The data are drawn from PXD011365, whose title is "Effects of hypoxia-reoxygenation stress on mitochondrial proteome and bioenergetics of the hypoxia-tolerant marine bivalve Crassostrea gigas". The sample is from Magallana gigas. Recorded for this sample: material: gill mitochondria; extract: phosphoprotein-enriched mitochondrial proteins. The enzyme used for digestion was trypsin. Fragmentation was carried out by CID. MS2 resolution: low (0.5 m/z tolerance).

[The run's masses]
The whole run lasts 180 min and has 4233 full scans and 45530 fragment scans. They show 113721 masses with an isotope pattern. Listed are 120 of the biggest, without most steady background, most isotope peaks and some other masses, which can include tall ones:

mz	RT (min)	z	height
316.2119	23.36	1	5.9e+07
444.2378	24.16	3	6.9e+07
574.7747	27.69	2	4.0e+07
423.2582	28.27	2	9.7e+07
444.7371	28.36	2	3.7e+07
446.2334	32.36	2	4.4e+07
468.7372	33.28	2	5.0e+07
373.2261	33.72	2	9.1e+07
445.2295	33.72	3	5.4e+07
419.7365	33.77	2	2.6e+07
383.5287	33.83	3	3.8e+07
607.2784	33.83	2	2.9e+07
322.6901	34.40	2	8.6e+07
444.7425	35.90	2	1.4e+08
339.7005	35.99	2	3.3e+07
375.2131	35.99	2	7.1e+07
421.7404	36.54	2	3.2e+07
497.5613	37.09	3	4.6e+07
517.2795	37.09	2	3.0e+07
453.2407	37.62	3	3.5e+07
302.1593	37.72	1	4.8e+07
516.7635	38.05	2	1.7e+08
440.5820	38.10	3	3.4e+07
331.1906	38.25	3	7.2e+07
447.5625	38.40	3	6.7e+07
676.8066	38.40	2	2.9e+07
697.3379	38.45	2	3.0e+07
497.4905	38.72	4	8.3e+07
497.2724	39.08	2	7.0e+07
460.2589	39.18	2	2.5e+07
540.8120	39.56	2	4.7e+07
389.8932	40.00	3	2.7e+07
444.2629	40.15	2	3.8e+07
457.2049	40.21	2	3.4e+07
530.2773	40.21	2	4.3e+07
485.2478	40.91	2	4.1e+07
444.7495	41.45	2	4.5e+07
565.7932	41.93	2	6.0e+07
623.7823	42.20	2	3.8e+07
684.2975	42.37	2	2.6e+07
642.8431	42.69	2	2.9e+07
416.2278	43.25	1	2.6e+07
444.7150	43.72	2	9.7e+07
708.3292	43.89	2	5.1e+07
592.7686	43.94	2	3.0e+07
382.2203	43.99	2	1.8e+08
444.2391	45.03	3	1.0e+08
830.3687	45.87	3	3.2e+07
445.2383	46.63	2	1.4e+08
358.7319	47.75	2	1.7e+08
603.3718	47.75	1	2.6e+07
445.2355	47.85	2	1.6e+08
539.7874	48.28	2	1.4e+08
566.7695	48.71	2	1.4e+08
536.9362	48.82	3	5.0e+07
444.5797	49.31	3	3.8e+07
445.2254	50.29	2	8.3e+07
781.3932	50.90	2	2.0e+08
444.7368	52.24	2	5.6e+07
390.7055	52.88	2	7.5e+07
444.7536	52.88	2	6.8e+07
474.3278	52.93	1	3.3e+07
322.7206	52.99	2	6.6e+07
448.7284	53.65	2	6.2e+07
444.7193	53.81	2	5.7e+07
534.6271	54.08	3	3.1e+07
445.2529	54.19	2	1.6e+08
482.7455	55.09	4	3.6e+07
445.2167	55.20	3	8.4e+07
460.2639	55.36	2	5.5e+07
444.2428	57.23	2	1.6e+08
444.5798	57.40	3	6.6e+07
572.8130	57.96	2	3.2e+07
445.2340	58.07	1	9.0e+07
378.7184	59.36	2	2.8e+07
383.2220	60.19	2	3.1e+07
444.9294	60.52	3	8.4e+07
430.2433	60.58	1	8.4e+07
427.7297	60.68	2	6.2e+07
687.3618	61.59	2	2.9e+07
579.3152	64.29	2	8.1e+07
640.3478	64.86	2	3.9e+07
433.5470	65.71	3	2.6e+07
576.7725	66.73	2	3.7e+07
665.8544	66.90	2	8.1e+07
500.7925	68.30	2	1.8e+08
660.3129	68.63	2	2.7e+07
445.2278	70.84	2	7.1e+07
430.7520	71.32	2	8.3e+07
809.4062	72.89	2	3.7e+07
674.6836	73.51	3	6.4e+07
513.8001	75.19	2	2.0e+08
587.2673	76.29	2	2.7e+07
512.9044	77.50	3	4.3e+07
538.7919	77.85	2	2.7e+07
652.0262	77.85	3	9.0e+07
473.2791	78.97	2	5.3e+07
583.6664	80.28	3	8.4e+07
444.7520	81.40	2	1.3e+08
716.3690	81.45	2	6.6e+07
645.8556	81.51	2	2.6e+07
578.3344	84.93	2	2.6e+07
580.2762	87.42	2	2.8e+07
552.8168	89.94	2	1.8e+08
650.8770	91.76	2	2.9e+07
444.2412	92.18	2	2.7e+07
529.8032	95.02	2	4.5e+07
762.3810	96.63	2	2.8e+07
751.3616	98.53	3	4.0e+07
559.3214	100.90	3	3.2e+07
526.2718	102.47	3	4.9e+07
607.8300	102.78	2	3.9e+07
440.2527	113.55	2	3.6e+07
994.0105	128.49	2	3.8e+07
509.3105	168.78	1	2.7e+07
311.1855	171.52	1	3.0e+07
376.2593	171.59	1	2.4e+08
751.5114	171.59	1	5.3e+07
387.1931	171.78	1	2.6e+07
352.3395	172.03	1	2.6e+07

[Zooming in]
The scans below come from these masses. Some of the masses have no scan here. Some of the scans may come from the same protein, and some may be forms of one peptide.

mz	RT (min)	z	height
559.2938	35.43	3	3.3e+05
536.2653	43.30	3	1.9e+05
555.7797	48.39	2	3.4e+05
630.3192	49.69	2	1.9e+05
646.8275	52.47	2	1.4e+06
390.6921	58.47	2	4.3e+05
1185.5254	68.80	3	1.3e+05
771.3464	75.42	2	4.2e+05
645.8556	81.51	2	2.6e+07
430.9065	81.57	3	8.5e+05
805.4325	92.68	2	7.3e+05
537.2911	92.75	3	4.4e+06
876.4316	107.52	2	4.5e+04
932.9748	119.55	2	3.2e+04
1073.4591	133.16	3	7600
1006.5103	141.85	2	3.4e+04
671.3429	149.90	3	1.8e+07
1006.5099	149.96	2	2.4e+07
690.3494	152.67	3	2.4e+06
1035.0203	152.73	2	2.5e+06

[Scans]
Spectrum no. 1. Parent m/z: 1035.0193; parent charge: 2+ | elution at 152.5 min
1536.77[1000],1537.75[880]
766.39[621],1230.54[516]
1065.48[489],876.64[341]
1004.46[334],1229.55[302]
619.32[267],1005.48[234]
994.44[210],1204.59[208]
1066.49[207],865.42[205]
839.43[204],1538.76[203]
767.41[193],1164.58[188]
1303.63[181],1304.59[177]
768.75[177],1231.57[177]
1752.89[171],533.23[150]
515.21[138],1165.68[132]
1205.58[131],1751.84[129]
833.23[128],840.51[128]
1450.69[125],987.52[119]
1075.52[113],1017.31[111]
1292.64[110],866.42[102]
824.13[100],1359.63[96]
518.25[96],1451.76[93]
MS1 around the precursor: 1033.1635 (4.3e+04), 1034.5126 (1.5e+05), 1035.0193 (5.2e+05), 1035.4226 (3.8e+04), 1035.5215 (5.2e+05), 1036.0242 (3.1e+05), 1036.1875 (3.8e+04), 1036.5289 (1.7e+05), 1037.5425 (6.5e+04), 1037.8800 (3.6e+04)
Matched peaks: 518.25 y5 | 619.32 y6 +T | 766.39 y7 +F | 865.42 y8 +V | 994.44 y9 +E | 1065.48 y10 +A | 1164.58 y11 +V | 1292.64 y12 +Q | 1536.77 y14 +PF | 833.23 y15++ +Q | 1751.84 y16 +S | 876.64 y16++ | 533.23 b4 | 1004.46 b8 | 1075.52 b9 +A | 1204.59 b10 +E | 1303.63 b11 +V | 1450.69 b12 +F | 824.13 y15-H2O++ | 515.21 b4-H2O | 987.52 b8-NH3 | 767.41 y7 iso1 | 866.42 y8 iso1 | 1005.48 b8 iso1 | 1066.49 y10 iso1 | 1165.68 y11 iso1 | 1205.58 b10 iso1 | 1304.59 b11 iso1 | 1451.76 b12 iso1 | 1537.75 y14 iso1 | 1752.89 y16 iso1
Sequences that fit:
  [Carbamidomethyl]-FLSQPFQVAEVFTGQEGK, likely, 70%
  none of these, long shot, 30%
Protein: ATP synthase subunit beta (A0A8W8M9U1, Magallana gigas), if the peptide is right

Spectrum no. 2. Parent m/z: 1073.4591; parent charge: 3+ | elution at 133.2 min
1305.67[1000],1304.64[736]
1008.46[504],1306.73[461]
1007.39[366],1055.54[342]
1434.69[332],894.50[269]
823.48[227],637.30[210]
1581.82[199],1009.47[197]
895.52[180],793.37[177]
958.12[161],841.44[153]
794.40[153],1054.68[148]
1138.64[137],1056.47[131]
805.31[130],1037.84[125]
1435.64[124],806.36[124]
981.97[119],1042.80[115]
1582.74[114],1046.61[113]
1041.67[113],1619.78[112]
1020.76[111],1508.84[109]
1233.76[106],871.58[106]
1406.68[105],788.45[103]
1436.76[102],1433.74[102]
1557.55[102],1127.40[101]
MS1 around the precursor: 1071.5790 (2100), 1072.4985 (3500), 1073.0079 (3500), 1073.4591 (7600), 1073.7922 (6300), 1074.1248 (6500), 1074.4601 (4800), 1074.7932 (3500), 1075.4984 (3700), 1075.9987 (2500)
Matched peaks: no ion series assigned
Sequences that fit: unknown

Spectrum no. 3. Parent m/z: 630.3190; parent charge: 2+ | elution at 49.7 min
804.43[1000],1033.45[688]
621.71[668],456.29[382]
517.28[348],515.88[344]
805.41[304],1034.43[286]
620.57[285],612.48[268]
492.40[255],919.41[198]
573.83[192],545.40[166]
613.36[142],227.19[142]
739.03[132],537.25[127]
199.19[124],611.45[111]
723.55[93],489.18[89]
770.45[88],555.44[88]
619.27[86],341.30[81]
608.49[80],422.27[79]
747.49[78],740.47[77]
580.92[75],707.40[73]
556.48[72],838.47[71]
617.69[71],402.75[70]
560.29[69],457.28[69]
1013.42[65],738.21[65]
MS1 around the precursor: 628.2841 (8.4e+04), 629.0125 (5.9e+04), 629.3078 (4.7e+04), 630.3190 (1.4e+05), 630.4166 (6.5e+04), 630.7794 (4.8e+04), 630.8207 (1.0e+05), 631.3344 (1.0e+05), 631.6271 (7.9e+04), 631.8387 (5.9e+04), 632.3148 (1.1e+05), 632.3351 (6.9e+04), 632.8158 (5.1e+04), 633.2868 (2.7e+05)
Matched peaks: 537.25 y4 | 707.40 y6 +GL | 804.43 y7 +P | 402.75 y7++ | 919.41 y8 +D | 1033.45 y9 +N | 517.28 y9++ | 573.83 y10++ +I | 227.19 b2 +II | 341.30 b3 +N | 456.29 b4 +D | 723.55 b7 +PGL | 199.19 a2 | 621.71 precursor-H2O++ | 457.28 b4 iso1 | 805.41 y7 iso1 | 1034.43 y9 iso1
Sequences that fit:
  IINDPGLEC[Carbamidomethyl]TK, near certain, 99%
Protein: FZ domain-containing protein (A0A8W8JEG3, Magallana gigas)

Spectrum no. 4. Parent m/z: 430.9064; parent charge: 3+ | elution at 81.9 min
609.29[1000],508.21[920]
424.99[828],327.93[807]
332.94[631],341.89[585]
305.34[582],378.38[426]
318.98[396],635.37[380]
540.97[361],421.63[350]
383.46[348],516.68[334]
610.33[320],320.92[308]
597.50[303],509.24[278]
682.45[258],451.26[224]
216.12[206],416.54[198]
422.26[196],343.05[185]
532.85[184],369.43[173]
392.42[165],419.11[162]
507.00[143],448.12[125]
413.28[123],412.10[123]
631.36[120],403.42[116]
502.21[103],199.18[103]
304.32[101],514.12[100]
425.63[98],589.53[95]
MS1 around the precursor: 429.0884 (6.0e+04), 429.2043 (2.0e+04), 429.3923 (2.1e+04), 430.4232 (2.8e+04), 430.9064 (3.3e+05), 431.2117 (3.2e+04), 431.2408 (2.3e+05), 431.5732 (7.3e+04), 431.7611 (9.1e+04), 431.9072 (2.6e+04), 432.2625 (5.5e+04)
Matched peaks: 304.32 y2 +ER | 451.26 y3 +F | 508.21 y4 +G | 609.29 y5 +T | 305.34 y5++ | 540.97 y9++ | 597.50 y10++ +L | 682.45 b6 | 341.89 b6++ | 392.42 b7++ +T | 424.99 precursor-H2O+++ | 509.24 y4 iso1 | 610.33 y5 iso1
Sequences that fit:
  PLKETITGFER, near certain, 99%
Protein: ATP synthase subunit beta (A0A8W8M9U1, Magallana gigas)

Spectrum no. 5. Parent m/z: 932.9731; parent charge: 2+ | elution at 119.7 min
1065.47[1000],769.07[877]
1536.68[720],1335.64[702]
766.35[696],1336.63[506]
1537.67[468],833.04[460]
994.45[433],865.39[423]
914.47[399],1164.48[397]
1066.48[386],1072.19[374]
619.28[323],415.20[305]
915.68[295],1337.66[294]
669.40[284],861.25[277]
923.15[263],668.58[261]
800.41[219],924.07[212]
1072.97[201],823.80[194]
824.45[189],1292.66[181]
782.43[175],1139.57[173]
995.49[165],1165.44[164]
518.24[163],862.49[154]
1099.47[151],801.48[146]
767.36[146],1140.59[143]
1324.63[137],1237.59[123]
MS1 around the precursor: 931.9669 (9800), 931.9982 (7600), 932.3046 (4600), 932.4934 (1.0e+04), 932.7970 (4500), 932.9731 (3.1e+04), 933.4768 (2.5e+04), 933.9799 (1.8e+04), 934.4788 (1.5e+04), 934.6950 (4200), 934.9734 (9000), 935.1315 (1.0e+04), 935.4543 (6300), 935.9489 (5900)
Matched peaks: 518.24 y5 | 619.28 y6 +T | 766.35 y7 +F | 865.39 y8 +V | 994.45 y9 +E | 1065.47 y10 +A | 1164.48 y11 +V | 1292.66 y12 +Q | 1536.68 y14 +PF | 769.07 y14++ | 833.04 y15++ +Q | 800.41 b7 | 1099.47 b10 +AEV | 782.43 b7-H2O | 767.36 y7 iso1 | 801.48 b7 iso1 | 995.49 y9 iso1 | 1066.48 y10 iso1 | 1165.44 y11 iso1 | 1537.67 y14 iso1
Sequences that fit:
  LSQPFQVAEVFTGQEGK, near certain, 99%
Protein: ATP synthase subunit beta (A0A8W8M9U1, Magallana gigas)

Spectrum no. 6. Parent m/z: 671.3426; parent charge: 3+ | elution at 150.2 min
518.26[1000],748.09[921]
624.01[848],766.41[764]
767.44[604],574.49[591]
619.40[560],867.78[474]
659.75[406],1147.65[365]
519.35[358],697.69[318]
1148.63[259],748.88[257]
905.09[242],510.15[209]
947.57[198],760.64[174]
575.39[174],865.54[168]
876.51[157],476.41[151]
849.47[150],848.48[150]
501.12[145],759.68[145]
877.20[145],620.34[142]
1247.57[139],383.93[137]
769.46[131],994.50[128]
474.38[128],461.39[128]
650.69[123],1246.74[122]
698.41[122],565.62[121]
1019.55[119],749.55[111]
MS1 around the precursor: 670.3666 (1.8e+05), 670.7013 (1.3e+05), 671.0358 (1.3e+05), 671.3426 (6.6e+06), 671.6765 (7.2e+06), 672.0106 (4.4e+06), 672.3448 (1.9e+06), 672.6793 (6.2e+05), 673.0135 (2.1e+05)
Relative to scan 5, the neutral mass is about 147.07 Da heavier. Recurring here: that scan's y5, y6, y7, y8 and y9. Moved by the same mass: that scan's b7 to 947.57 (b8 here), b10 to 1246.74 (b11 here).
Matched peaks: 461.39 y4 | 518.26 y5 +G | 619.40 y6 +T | 766.41 y7 +F | 383.93 y7++ | 865.54 y8 +V | 994.50 y9 +E | 876.51 y16++ | 476.41 b4 | 848.48 b7 +PFQ | 947.57 b8 +V | 474.38 b8++ | 510.15 b9++ +A | 1147.65 b10 +E | 574.49 b10++ | 1246.74 b11 +V | 624.01 b11++ | 697.69 b12++ +F | 748.09 b13++ +T | 905.09 b16++ +GQE | 565.62 b10-H2O++ | 519.35 y5 iso1 | 620.34 y6 iso1 | 1148.63 b10 iso1
Sequences that fit:
  FLSQPFQVAEVFTGQEGK, near certain, 99%
Protein: ATP synthase subunit beta (A0A8W8M9U1, Magallana gigas)

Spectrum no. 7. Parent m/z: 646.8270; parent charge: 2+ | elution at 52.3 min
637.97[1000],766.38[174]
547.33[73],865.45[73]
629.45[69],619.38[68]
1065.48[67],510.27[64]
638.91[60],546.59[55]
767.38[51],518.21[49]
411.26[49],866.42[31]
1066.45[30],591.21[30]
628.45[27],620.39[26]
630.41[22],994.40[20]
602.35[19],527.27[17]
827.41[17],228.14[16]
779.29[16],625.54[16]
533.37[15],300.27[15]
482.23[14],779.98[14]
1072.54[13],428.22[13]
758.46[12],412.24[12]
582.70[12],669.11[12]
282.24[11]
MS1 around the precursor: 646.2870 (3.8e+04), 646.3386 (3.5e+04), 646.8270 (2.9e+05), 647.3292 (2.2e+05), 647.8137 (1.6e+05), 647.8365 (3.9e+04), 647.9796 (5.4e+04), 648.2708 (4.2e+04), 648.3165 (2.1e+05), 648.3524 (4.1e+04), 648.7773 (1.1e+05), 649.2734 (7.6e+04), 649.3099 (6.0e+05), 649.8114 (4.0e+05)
Compared with scan 5, this peptide measures about 572.29 Da lighter. Shared peaks include scan 5's y5, y6, y7, y8, y9 and y10. Moved by the same mass: that scan's b7 to 228.14 (b2 here), b10 to 527.27 (b5 here).
Matched peaks: 518.21 y5 | 619.38 y6 +T | 766.38 y7 +F | 865.45 y8 +V | 994.40 y9 +E | 1065.48 y10 +A | 228.14 b2 +QV | 428.22 b4 +AE | 527.27 b5 +V | 411.26 b4-NH3 | 510.27 b5-NH3 | 637.97 precursor-H2O++ | 412.24 b4-NH3 iso1 | 620.39 y6 iso1 | 767.38 y7 iso1 | 866.42 y8 iso1 | 1066.45 y10 iso1
Sequences that fit:
  QVAEVFTGQEGK, near certain, 99%
Protein: ATP synthase subunit beta (A0A8W8M9U1, Magallana gigas)

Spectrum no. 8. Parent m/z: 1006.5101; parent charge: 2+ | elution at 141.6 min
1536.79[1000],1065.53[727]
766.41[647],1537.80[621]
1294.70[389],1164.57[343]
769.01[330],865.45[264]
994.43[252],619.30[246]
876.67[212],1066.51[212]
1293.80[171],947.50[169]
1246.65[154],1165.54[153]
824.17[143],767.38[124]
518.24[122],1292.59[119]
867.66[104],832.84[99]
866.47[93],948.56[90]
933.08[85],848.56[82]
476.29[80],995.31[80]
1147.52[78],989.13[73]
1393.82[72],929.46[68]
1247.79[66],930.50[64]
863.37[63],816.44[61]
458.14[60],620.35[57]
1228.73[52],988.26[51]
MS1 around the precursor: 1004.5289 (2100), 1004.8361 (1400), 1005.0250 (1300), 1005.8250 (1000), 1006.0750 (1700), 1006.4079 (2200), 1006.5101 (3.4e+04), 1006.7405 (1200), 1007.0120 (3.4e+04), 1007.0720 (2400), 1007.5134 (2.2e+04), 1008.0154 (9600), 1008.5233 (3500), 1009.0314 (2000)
The same neutral mass as scan 6, at another charge, but 9 min earlier. The peaks in common include scan 6's b8, b11, y5, y6, y7, y8, y9 and y16++.
Matched peaks: 518.24 y5 | 619.30 y6 +T | 766.41 y7 +F | 865.45 y8 +V | 994.43 y9 +E | 1065.53 y10 +A | 1164.57 y11 +V | 1292.59 y12 +Q | 1536.79 y14 +PF | 769.01 y14++ | 832.84 y15++ +Q | 876.67 y16++ +S | 933.08 y17++ +L | 476.29 b4 | 848.56 b7 +PFQ | 947.50 b8 +V | 1246.65 b11 +AEV | 1393.82 b12 +F | 867.66 y16-H2O++ | 458.14 b4-H2O | 929.46 b8-H2O | 1228.73 b11-H2O | 620.35 y6 iso1 | 767.38 y7 iso1 | 866.47 y8 iso1 | 948.56 b8 iso1 | 995.31 y9 iso1 | 1066.51 y10 iso1 | 1165.54 y11 iso1 | 1247.79 b11 iso1 | 1537.80 y14 iso1
Sequences that fit:
  FLSQPFQVAEVFTGQEGK, near certain, 99%
Protein: ATP synthase subunit beta (A0A8W8M9U1, Magallana gigas)

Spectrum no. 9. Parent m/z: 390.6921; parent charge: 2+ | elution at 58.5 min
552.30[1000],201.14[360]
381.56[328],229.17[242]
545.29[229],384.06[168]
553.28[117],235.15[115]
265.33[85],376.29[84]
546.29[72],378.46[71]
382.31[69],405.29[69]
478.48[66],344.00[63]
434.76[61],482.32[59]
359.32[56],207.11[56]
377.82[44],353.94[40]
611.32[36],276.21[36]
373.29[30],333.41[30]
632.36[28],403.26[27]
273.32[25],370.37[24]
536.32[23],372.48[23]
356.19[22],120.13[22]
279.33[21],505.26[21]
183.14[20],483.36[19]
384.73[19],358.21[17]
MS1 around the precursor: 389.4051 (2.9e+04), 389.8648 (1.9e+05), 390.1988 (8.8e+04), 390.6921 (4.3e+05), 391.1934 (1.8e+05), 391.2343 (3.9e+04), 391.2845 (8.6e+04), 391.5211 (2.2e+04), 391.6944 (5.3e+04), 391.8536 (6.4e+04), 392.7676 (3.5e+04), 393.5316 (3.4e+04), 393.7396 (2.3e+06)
Matched peaks: no ion series assigned
Sequences that fit: unidentified

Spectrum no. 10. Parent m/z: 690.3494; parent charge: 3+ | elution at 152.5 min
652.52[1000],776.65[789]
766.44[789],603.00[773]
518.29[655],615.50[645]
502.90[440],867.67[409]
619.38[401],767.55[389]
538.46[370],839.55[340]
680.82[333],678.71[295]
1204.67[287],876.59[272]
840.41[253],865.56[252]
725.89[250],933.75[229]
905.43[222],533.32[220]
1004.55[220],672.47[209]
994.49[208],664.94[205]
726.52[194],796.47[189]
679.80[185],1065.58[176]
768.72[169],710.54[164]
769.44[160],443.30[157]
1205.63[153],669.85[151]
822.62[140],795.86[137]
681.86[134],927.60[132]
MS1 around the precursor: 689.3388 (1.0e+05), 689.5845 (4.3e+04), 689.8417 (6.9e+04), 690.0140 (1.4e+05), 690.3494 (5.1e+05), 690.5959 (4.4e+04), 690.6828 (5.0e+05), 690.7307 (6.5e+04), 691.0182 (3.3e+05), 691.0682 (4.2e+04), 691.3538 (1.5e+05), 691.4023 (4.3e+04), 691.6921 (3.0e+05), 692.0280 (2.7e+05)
Relative to scan 6, this peptide measures about 57.02 Da heavier. The peaks in common include that scan's y5, y6, y7, y8, y9 and y16++. Shifted by that mass, divided by the ion's charge: that scan's b7 to 905.43, b8 to 1004.55, b9++ to 538.46, b10 to 1204.67, b10++ to 603.00.
Matched peaks: 518.29 y5 | 619.38 y6 +T | 766.44 y7 +F | 865.56 y8 +V | 994.49 y9 +E | 1065.58 y10 +A | 876.59 y16++ | 905.43 b7 | 1004.55 b8 +V | 538.46 b9++ +A | 1204.67 b10 +E | 603.00 b10++ | 652.52 b11++ +V | 725.89 b12++ +F | 776.65 b13++ +T | 933.75 b16++ +GQE | 443.30 y4-H2O | 533.32 b4 or y10++ | 767.55 y7 iso1 | 1205.63 b10 iso1
Sequences that fit:
  [Carbamidomethyl]-FLSQPFQVAEVFTGQEGK, toss-up, 60%
  none of these, toss-up, 40%
Protein: ATP synthase subunit beta (A0A8W8M9U1, Magallana gigas), if the peptide is right

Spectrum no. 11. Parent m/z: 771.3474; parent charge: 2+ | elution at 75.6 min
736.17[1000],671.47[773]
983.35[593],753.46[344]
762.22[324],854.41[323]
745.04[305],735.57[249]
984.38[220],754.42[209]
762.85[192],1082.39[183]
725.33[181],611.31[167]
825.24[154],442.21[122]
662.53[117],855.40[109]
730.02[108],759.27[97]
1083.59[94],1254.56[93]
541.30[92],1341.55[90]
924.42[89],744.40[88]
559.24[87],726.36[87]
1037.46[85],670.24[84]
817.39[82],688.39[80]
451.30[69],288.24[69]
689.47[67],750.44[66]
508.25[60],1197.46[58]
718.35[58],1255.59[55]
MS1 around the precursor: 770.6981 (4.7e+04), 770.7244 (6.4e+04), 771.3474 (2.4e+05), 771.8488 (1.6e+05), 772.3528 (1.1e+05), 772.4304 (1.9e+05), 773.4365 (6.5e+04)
Matched peaks: no ion series assigned
Sequences that fit: unidentified

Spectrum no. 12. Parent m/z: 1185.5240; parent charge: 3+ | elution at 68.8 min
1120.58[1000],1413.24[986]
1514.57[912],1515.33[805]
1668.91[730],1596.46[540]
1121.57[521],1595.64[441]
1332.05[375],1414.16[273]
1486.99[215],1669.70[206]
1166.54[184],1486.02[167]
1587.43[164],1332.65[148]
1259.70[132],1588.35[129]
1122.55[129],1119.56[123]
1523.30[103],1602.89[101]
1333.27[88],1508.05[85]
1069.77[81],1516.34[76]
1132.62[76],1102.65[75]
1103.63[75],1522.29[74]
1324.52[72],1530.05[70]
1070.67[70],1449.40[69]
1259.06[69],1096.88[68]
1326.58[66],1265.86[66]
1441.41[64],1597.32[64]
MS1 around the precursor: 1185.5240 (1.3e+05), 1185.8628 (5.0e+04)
Matched peaks: no ion series assigned
Sequences that fit: not identified

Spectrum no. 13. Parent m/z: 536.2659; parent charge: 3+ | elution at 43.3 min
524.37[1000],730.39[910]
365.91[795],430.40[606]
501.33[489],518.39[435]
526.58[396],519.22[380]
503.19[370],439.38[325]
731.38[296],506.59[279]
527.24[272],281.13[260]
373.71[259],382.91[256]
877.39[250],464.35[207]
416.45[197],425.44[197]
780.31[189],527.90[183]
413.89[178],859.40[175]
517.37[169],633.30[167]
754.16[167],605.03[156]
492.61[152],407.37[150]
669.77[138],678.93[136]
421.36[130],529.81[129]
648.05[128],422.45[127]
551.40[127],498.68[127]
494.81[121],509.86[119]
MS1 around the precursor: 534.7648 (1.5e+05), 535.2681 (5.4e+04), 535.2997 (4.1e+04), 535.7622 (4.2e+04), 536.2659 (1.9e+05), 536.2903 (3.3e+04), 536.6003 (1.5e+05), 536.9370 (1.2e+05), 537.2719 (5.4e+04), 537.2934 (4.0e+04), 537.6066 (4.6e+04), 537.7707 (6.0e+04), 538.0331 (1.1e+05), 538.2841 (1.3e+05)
Matched peaks: 633.30 y5 | 730.39 y6 +P | 365.91 y6++ | 678.93 y12++ | 382.91 b7++ | 877.39 b8 +L | 439.38 b8++ | 373.71 b7-H2O++ | 859.40 b8-H2O | 430.40 b8-H2O++ | 731.38 y6 iso1
Sequences that fit:
  [Acetyl]-AHTTHSSLPSIEER, very likely, 90%
Protein: Doublecortin domain-containing protein (A0A8W8N8K8, Magallana gigas)

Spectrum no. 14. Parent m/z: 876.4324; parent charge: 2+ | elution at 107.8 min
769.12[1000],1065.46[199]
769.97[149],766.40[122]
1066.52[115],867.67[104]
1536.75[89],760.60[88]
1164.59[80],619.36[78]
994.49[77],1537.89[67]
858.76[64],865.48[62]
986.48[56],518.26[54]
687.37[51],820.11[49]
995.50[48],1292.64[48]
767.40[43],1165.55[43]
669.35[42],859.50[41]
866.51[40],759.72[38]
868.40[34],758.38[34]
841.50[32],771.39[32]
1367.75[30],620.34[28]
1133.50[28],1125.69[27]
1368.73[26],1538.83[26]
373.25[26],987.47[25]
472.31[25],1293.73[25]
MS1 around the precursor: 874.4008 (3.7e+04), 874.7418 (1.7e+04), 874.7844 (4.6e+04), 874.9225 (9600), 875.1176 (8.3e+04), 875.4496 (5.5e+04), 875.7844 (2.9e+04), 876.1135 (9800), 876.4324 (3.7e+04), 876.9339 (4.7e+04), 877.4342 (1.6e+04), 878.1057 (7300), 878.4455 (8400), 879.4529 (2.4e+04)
Against scan 5, the neutral mass is about 113.08 Da lighter. Recurring here: that scan's y7, y8, y9, y10, y11, y12, y14 and y14++. Moved by the same mass: scan 5's b7 to 687.37 (b6 here), b10 to 986.48 (b9 here).
Matched peaks: 518.26 y5 | 619.36 y6 +T | 766.40 y7 +F | 865.48 y8 +V | 994.49 y9 +E | 1065.46 y10 +A | 1164.59 y11 +V | 1292.64 y12 +Q | 1536.75 y14 +PF | 769.12 y14++ | 687.37 b6 | 758.38 b7 +A | 986.48 b9 +EV | 1133.50 b10 +F | 669.35 b6-H2O | 859.50 a8 | 867.67 precursor-H2O++ | 620.34 y6 iso1 | 767.40 y7 iso1 | 866.51 y8 iso1 | 987.47 b9 iso1 | 995.50 y9 iso1 | 1066.52 y10 iso1 | 1165.55 y11 iso1 | 1293.73 y12 iso1 | 1537.89 y14 iso1
Sequences that fit:
  SQPFQVAEVFTGQEGK, near certain, 99%
Protein: ATP synthase subunit beta (A0A8W8M9U1, Magallana gigas)

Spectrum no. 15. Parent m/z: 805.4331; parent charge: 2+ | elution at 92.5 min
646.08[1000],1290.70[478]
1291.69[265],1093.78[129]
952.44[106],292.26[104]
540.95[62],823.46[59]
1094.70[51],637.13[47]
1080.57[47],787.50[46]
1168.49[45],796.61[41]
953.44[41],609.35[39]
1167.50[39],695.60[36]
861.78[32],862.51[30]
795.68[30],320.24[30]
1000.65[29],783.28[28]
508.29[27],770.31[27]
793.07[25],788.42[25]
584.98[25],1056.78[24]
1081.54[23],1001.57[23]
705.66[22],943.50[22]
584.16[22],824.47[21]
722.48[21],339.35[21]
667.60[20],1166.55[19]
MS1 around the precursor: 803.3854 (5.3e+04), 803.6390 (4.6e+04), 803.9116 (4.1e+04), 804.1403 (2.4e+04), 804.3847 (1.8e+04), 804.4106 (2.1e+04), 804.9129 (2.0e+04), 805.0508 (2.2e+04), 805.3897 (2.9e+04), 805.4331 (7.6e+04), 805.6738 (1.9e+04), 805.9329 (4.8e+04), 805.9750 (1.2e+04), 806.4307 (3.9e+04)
Against scan 4, this peptide measures about 319.15 Da heavier. The peaks in common include that scan's y4, y5 and y9++. Moved by the same mass: that scan's b6 to 1001.57 (b8 here).
Matched peaks: 508.29 y4 | 609.35 y5 +T | 722.48 y6 +I | 823.46 y7 +T | 952.44 y8 +E | 1080.57 y9 +K | 540.95 y9++ | 1290.70 y11 +PL | 646.08 y11++ | 695.60 y12++ +V | 320.24 b2 +[Carbamidomethyl]-YV | 787.50 b6 | 1001.57 b8 +TI | 292.26 a2 | 796.61 precursor-H2O++ | 788.42 b6 iso1 | 824.47 y7 iso1 | 953.44 y8 iso1 | 1081.54 y9 iso1 | 1291.69 y11 iso1
Sequences that fit:
  [Carbamidomethyl]-YVPLKETITGFER, very likely, 85%
  none of these, long shot, 15%
Protein: ATP synthase subunit beta (A0A8W8M9U1, Magallana gigas)

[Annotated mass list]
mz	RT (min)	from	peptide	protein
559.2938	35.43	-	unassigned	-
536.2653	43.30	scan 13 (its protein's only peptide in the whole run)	[Acetyl]-AHTTHSSLPSIEER	Doublecortin domain-containing protein (A0A8W8N8K8) (rests on one peptide)
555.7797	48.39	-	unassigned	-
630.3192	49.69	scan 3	IINDPGLEC[Carbamidomethyl]TK	FZ domain-containing protein (A0A8W8JEG3)
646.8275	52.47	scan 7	QVAEVFTGQEGK	ATP synthase subunit beta (A0A8W8M9U1)
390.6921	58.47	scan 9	unassigned	-
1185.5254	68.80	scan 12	unassigned	-
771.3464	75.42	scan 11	unassigned	-
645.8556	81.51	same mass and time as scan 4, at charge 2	PLKETITGFER	ATP synthase subunit beta (A0A8W8M9U1)
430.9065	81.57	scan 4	PLKETITGFER	ATP synthase subunit beta (A0A8W8M9U1)
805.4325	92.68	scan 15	[Carbamidomethyl]-YVPLKETITGFER	ATP synthase subunit beta (A0A8W8M9U1)
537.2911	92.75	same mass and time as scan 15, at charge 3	[Carbamidomethyl]-YVPLKETITGFER	ATP synthase subunit beta (A0A8W8M9U1)
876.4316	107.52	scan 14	SQPFQVAEVFTGQEGK	ATP synthase subunit beta (A0A8W8M9U1)
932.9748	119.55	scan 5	LSQPFQVAEVFTGQEGK	ATP synthase subunit beta (A0A8W8M9U1)
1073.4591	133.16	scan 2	unassigned	-
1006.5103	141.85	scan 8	FLSQPFQVAEVFTGQEGK	ATP synthase subunit beta (A0A8W8M9U1)
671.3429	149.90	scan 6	FLSQPFQVAEVFTGQEGK	ATP synthase subunit beta (A0A8W8M9U1)
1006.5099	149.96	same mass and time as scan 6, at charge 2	FLSQPFQVAEVFTGQEGK	ATP synthase subunit beta (A0A8W8M9U1)
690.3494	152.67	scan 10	[Carbamidomethyl]-FLSQPFQVAEVFTGQEGK (uncertain)	ATP synthase subunit beta (A0A8W8M9U1), if the peptide is right
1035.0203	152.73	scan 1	[Carbamidomethyl]-FLSQPFQVAEVFTGQEGK (uncertain)	ATP synthase subunit beta (A0A8W8M9U1), if the peptide is right

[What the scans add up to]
- Scans 4, 5, 6, 7, 8, 14 and 15: 6 peptides of ATP synthase subunit beta (A0A8W8M9U1, Magallana gigas). These scans cover residues 461-491 of its 526 residues. Scans 1 and 10 may belong here too.